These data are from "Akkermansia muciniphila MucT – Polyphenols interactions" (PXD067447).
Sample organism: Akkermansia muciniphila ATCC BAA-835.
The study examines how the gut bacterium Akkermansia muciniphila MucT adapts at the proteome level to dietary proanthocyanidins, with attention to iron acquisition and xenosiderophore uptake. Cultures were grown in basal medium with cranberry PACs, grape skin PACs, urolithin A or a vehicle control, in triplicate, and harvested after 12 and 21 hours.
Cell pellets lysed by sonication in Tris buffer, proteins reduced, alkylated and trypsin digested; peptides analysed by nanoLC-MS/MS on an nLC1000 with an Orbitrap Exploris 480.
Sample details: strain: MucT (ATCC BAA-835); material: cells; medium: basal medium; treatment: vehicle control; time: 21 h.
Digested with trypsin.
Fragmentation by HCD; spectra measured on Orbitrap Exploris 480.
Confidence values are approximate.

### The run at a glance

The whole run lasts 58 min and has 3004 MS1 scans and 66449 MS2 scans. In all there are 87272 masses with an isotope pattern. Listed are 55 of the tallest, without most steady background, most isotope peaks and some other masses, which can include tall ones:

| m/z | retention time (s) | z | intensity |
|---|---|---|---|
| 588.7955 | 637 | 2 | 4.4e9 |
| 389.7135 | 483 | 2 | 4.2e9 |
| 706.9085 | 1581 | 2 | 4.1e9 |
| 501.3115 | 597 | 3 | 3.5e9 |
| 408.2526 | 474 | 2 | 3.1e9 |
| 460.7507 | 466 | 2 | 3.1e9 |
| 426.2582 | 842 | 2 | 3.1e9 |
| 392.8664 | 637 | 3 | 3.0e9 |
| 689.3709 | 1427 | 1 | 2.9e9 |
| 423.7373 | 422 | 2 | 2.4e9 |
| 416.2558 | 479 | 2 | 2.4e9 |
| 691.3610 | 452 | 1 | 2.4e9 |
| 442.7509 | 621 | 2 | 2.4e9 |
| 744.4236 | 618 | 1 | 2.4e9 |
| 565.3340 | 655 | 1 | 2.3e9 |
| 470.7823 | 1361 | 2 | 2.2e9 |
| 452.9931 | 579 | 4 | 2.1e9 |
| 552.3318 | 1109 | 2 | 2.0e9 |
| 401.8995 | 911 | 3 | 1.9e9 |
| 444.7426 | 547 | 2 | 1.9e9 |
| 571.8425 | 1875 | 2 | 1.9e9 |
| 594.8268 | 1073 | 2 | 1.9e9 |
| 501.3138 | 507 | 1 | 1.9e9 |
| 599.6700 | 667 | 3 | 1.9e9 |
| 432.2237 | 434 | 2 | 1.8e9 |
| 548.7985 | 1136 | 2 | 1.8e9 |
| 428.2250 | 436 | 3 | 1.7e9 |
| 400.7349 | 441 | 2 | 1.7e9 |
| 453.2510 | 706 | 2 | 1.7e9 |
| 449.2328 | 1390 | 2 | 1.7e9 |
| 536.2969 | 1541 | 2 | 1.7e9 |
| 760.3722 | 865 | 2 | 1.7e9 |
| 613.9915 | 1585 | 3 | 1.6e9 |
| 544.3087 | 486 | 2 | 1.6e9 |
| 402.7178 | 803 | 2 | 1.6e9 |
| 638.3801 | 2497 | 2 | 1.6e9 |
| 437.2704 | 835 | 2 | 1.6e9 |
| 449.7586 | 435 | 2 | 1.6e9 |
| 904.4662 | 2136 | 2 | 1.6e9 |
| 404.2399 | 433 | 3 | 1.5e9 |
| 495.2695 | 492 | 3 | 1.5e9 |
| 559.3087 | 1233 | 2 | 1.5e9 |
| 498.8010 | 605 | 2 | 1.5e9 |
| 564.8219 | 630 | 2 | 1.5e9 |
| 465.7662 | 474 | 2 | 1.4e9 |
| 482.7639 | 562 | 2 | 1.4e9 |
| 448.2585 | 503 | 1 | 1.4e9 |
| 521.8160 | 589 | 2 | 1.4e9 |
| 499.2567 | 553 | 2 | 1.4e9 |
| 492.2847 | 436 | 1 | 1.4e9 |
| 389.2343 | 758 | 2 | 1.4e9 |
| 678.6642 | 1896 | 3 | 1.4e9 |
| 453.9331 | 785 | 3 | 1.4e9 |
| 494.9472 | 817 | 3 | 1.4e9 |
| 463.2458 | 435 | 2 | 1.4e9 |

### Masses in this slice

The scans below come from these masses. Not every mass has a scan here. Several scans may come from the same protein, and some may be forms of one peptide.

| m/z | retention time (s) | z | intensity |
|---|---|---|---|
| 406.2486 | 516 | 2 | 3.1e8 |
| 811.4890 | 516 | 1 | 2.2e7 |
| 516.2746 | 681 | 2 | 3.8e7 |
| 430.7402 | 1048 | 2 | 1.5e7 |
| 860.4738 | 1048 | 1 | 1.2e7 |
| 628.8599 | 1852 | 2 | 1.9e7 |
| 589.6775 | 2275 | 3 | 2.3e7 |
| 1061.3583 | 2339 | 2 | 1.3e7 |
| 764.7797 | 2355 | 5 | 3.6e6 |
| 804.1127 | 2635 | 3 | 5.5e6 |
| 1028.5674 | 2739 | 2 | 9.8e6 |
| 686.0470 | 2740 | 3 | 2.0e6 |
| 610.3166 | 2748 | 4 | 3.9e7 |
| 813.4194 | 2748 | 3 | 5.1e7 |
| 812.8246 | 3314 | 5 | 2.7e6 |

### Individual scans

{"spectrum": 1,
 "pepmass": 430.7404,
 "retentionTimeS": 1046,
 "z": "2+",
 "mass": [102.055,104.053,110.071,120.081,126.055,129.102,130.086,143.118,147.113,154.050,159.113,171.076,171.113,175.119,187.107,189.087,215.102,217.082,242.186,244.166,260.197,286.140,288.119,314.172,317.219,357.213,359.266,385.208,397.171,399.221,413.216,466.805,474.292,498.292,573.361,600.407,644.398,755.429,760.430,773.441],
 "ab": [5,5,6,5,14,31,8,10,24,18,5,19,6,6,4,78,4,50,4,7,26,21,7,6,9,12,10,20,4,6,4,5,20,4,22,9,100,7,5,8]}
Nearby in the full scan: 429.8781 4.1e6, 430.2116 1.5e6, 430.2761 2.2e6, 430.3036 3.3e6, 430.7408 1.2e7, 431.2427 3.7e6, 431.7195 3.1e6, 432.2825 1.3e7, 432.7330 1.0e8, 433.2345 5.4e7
Ions assigned: [(147.113, "y1"), (260.197, "y2"), (359.266, "y3"), (474.292, "y4"), (573.361, "y5"), (644.398, "y6"), (773.441, "y7"), (217.082, "b2"), (288.119, "b3"), (129.102, "y1-H2O"), (130.086, "y1-NH3"), (242.186, "y2-H2O"), (755.429, "y7-H2O"), (189.087, "a2"), (143.118, "int(AV-CO)"), (171.113, "int(AV)"), (187.107, "int(VD-CO)"), (215.102, "int(VD)"), (286.140, "int(AVD)"), (314.172, "int(VDV)"), (385.208, "int(AVDV)"), (102.055, "imm(E)")]
Sequence: SEAVDVLK, confident, 99%
Source protein: Anthranilate phosphoribosyltransferase (trpD, B2ULG6)

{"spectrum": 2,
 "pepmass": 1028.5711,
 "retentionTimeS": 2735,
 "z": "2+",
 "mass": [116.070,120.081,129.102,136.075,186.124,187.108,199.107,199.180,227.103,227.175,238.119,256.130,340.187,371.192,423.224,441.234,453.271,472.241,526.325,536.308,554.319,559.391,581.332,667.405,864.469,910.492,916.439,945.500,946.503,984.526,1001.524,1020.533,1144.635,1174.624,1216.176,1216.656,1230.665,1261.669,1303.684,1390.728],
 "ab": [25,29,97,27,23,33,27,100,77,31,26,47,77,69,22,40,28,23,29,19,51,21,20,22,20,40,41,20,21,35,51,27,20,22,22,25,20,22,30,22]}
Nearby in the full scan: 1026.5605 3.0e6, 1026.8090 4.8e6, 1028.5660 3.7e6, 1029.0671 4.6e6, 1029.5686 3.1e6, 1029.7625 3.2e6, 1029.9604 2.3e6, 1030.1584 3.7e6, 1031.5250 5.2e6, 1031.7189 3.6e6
Ions assigned: [(116.070, "y1"), (187.108, "y2"), (371.192, "y4"), (472.241, "y5"), (340.187, "b3"), (441.234, "b4"), (554.319, "b5"), (667.405, "b6"), (945.500, "b8"), (256.130, "y3-H2O"), (423.224, "b4-H2O"), (536.308, "b5-H2O"), (526.325, "a5"), (136.075, "imm(Y)"), (946.503, "b8 iso1")]
Sequence: LPETLLYDLDGKLITPSAP, probable, 90%
Source protein: Uncharacterized protein (Amuc_0851, B2UQE9)

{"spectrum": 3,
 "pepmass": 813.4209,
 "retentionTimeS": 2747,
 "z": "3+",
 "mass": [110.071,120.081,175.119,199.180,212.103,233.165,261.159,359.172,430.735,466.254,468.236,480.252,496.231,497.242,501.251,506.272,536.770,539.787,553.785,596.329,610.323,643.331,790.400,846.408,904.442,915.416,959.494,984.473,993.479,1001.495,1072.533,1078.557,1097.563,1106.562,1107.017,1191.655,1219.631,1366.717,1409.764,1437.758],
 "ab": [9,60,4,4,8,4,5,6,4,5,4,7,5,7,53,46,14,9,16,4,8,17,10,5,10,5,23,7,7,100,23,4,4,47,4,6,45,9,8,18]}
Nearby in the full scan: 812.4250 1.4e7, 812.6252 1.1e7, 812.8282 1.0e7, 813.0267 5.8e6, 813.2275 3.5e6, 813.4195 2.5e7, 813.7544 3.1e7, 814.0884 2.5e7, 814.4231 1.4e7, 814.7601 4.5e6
Ions assigned: [(175.119, "y1"), (506.272, "y4"), (643.331, "y5"), (790.400, "y6"), (904.442, "y7"), (1001.495, "y8"), (501.251, "y8++"), (1072.533, "y9"), (536.770, "y9++"), (959.494, "b8"), (480.252, "b8++"), (1106.562, "b9"), (553.785, "b9++"), (610.323, "b10++"), (1366.717, "b11"), (1437.758, "b12"), (984.473, "y8-NH3"), (199.180, "a2"), (1409.764, "a12"), (1219.631, "precursor++"), (212.103, "int(PN)"), (233.165, "int(FL-CO)"), (261.159, "int(FL)"), (359.172, "int(PNF)"), (496.231, "int(PNFH)"), (110.071, "imm(H)"), (120.081, "imm(F)")]
Sequence: LLDERNFAFLFAPNFHPSFR, confident, 99%
Source protein: Anthranilate phosphoribosyltransferase (trpD, B2ULG6)

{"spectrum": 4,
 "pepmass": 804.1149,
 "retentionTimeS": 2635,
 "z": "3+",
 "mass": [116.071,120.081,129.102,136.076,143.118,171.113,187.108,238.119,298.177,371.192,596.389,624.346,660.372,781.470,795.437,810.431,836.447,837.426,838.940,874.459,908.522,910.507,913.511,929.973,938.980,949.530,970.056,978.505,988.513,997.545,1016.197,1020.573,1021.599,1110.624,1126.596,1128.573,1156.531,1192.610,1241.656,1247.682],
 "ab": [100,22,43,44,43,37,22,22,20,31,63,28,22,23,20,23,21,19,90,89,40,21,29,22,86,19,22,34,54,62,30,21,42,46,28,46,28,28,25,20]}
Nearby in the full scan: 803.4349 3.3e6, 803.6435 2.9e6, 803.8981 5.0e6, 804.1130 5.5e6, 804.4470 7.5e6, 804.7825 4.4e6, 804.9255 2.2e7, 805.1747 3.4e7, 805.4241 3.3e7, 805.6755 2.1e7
Relative to scan 2, the neutral mass is about 354.20 Da heavier. Recurring here: scan 2's y1, y2 and y4. Moved by the same mass: that scan's b4 to 795.437 (b7 here), b5 to 908.522 (b8 here), b6 to 1021.599 (b9 here).
Ions assigned: [(116.071, "y1"), (187.108, "y2"), (371.192, "y4"), (795.437, "b7"), (908.522, "b8"), (1021.599, "b9"), (913.511, "b16++"), (970.056, "b17++"), (1020.573, "b18++"), (171.113, "a2"), (136.076, "imm(Y)")]
Sequence: TPRLPETLLYDLDGKLITPSAP, probable, 90%
Source protein: Uncharacterized protein (Amuc_0851, B2UQE9)
Likely interfering peptide: AVIDQYFKYLVEAGGSDLHLSEGQPPKVR, charge 4, m/z 804.92; its peaks: y5 596.389, y7 781.470, y8 910.507, y9 997.545, y10 1110.624, b9 1128.573, b10 1241.656, y11 1247.682

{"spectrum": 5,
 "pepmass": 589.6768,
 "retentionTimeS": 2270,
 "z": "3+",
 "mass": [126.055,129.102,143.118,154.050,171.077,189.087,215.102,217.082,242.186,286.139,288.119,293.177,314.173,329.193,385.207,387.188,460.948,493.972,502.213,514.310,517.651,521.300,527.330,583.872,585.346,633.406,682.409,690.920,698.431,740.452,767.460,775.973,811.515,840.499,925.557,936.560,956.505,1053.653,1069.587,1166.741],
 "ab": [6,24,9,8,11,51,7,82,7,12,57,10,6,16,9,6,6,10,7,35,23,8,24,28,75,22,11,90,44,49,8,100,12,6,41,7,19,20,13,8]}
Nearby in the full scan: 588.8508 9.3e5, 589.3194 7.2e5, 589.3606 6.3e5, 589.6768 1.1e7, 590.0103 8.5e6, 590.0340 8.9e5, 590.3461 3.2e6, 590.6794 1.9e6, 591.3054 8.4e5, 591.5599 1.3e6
Relative to scan 1, the neutral mass is about 906.54 Da heavier. Recurring here: that scan's b2 and b3. Moved by the same mass: that scan's y1 to 1053.653 (y10 here), y2 to 1166.741 (y11 here).
Ions assigned: [(329.193, "y3"), (514.310, "y5"), (585.346, "y6"), (293.177, "y6++"), (698.431, "y7"), (811.515, "y8"), (925.557, "y9"), (1053.653, "y10"), (527.330, "y10++"), (1166.741, "y11"), (583.872, "y11++"), (633.406, "y12++"), (690.920, "y13++"), (740.452, "y14++"), (493.972, "y14+++"), (775.973, "y15++"), (517.651, "y15+++"), (840.499, "y16++"), (217.082, "b2"), (288.119, "b3"), (387.188, "b4"), (502.213, "b5"), (956.505, "b9"), (1069.587, "b10"), (682.409, "y13-NH3++"), (767.460, "y15-NH3++"), (189.087, "a2"), (215.102, "int(VD)"), (242.186, "int(LK)"), (286.139, "int(AVD)"), (314.173, "int(VDV)"), (385.207, "int(AVDV)")]
Sequence: SEAVDVLKNILAGKGPR, confident, 99%
Source protein: Anthranilate phosphoribosyltransferase (trpD, B2ULG6)

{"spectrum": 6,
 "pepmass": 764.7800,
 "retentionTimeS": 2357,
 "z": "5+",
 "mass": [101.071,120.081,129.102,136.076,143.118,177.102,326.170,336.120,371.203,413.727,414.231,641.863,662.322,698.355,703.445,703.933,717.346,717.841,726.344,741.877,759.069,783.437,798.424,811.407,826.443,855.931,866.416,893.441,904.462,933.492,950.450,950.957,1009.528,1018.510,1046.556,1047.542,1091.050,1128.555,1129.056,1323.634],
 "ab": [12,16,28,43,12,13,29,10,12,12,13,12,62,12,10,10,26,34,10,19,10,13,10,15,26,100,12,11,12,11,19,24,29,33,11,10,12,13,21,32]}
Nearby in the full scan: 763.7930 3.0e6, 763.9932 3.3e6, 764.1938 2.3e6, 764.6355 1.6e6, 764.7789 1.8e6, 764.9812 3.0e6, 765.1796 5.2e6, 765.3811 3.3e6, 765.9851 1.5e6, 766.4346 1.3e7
Ions assigned: [(371.203, "y3"), (783.437, "y7"), (1009.528, "y9"), (1323.634, "y12"), (662.322, "y12++"), (726.344, "y13++"), (811.407, "y15++"), (950.450, "y17++"), (698.355, "b12++"), (741.877, "b13++"), (798.424, "b14++"), (855.931, "b15++"), (904.462, "b16++"), (1018.510, "b18++"), (1128.555, "b20++"), (129.102, "y1-H2O"), (177.102, "y3-H2O++"), (717.346, "y13-H2O++"), (717.841, "y13-NH3++"), (1091.050, "b19-H2O++"), (326.170, "int(LDP)"), (336.120, "int(DYG)"), (101.071, "imm(Q)"), (136.076, "imm(Y)"), (950.957, "y17++ iso1"), (1129.056, "b20++ iso1")]
Sequence: MMIIHNGRLTPMSLDPLDYGIQPCNPEELAVHSK, probable, 90%
Source protein: Anthranilate phosphoribosyltransferase (trpD, B2ULG6)

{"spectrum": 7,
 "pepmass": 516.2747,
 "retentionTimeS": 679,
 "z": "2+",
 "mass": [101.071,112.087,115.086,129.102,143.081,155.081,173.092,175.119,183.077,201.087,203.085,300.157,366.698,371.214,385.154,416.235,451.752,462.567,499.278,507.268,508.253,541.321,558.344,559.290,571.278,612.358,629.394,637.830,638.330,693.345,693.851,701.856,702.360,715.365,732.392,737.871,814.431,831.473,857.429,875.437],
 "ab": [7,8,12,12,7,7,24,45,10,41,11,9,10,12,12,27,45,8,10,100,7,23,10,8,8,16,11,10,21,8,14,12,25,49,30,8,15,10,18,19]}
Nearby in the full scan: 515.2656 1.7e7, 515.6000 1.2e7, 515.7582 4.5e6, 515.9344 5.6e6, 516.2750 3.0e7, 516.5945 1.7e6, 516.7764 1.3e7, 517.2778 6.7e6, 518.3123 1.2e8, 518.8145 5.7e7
Ions assigned: [(175.119, "y1"), (558.344, "y5"), (629.394, "y6"), (732.392, "y7"), (366.698, "y7++"), (831.473, "y8"), (416.235, "y8++"), (451.752, "y9++"), (201.087, "b2"), (300.157, "b3"), (857.429, "b9"), (371.214, "y3-NH3"), (541.321, "y5-NH3"), (612.358, "y6-NH3"), (715.365, "y7-NH3"), (814.431, "y8-NH3"), (183.077, "b2-H2O"), (385.154, "b4-H2O"), (173.092, "a2"), (507.268, "precursor-H2O++"), (203.085, "int(VC)"), (112.087, "imm(R-NH3)")]
Sequence: EAVCAGIGRR, confident, 99%
Source protein: Anthranilate phosphoribosyltransferase (trpD, B2ULG6)

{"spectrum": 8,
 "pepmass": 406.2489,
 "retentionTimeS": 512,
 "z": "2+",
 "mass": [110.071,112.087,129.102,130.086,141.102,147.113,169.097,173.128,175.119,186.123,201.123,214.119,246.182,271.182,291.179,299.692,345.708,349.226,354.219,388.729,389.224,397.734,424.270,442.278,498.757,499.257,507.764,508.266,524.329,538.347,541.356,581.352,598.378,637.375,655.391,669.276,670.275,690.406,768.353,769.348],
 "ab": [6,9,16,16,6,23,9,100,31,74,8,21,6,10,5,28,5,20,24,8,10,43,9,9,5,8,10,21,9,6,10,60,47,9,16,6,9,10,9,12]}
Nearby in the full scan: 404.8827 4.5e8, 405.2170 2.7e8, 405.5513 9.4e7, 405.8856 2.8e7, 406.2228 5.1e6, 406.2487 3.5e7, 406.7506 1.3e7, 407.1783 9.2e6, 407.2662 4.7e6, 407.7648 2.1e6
Ions assigned: [(175.119, "y1"), (541.356, "y4"), (271.182, "y4++"), (598.378, "y5"), (299.692, "y5++"), (349.226, "y6++"), (214.119, "b2"), (637.375, "b6"), (524.329, "y4-NH3"), (581.352, "y5-NH3"), (291.179, "y5-NH3++"), (186.123, "a2"), (397.734, "precursor-NH3++"), (112.087, "imm(R-NH3)")]
Sequence: NVGPIRR, probable, 95%
Source protein: Anthranilate phosphoribosyltransferase (trpD, B2ULG6)

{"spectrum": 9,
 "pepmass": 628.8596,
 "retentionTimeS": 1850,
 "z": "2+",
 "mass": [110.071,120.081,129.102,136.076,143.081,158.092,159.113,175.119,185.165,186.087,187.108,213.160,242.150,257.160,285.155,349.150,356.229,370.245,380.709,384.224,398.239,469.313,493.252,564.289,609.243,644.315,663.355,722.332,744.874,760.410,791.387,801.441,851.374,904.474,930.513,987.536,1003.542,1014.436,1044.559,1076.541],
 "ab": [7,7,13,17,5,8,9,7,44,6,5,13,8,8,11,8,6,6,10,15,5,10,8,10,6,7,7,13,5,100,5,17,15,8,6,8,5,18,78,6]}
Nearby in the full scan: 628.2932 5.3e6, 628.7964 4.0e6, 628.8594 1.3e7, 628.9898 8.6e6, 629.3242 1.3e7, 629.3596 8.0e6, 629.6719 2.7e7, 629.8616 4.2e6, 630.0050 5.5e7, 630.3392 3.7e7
Ions assigned: [(175.119, "y1"), (564.289, "y6"), (663.355, "y7"), (760.410, "y8"), (380.709, "y8++"), (930.513, "y10"), (987.536, "y11"), (1044.559, "y12"), (213.160, "b2"), (384.224, "b5"), (158.092, "y1-NH3"), (185.165, "a2"), (356.229, "a5"), (285.155, "int(IGGG)"), (120.081, "imm(F)")]
Sequence: VIGGGLPVGAFGGR, confident, 99%
Source protein: Glutamate-1-semialdehyde 2,1-aminomutase (hemL, B2UNE3)
Likely interfering peptide: AAVYELECAMR, charge 2, m/z 628.29; its peaks: b2 143.081, b3 242.150, y6 722.332, y7 851.374, y8 1014.436

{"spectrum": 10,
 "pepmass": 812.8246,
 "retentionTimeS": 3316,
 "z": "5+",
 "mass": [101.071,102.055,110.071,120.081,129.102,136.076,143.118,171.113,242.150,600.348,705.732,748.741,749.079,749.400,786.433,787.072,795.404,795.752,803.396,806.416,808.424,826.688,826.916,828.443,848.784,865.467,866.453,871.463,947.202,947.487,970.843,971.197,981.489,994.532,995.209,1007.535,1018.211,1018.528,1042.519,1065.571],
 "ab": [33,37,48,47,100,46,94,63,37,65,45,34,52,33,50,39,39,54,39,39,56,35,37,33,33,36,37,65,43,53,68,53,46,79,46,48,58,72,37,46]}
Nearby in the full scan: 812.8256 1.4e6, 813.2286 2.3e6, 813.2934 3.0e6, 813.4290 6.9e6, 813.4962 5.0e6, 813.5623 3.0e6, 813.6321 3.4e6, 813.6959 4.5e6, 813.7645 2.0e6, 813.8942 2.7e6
Ions assigned: no assignments
Sequence: no confident match

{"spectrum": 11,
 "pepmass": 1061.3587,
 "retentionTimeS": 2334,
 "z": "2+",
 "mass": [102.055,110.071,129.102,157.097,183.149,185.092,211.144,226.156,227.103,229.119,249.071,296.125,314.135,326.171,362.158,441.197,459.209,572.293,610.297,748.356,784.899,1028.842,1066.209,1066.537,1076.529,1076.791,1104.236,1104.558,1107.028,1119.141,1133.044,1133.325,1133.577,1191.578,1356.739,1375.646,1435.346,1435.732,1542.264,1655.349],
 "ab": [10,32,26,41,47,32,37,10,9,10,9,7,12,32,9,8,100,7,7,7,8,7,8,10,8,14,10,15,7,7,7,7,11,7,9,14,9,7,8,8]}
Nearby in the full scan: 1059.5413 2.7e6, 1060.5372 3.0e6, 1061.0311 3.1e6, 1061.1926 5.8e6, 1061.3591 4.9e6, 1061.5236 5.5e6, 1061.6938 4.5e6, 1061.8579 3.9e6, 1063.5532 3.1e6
Ions assigned: no assignments
Sequence: no confident match

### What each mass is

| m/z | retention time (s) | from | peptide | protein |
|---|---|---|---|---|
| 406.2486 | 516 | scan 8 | NVGPIRR | trpD |
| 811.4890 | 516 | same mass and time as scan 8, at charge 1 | NVGPIRR | trpD |
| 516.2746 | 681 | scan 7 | EAVCAGIGRR | trpD |
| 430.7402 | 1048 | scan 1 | SEAVDVLK | trpD |
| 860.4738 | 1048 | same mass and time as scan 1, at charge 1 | SEAVDVLK | trpD |
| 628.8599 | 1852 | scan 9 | VIGGGLPVGAFGGR | hemL |
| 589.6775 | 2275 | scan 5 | SEAVDVLKNILAGKGPR | trpD |
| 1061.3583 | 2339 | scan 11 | no label | - |
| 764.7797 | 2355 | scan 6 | MMIIHNGRLTPMSLDPLDYGIQPCNPEELAVHSK | trpD |
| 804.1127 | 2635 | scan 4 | TPRLPETLLYDLDGKLITPSAP | Uncharacterized protein (B2UQE9) |
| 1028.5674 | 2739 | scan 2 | LPETLLYDLDGKLITPSAP | Uncharacterized protein (B2UQE9) |
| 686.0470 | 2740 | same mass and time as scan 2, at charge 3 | LPETLLYDLDGKLITPSAP | Uncharacterized protein (B2UQE9) |
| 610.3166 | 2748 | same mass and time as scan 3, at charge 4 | LLDERNFAFLFAPNFHPSFR | trpD |
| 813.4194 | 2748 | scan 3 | LLDERNFAFLFAPNFHPSFR | trpD |
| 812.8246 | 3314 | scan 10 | no label | - |

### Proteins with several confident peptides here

- Scans 1, 3, 5, 6, 7 and 8: 6 peptides of Anthranilate phosphoribosyltransferase (trpD, B2ULG6). These scans cover residues 340-366, 434-484 and 516-525 of its 530 residues.
- Scans 2 and 4: 2 peptides of Uncharacterized protein (Amuc_0851, B2UQE9). These scans cover residues 86-107 of its 107 residues.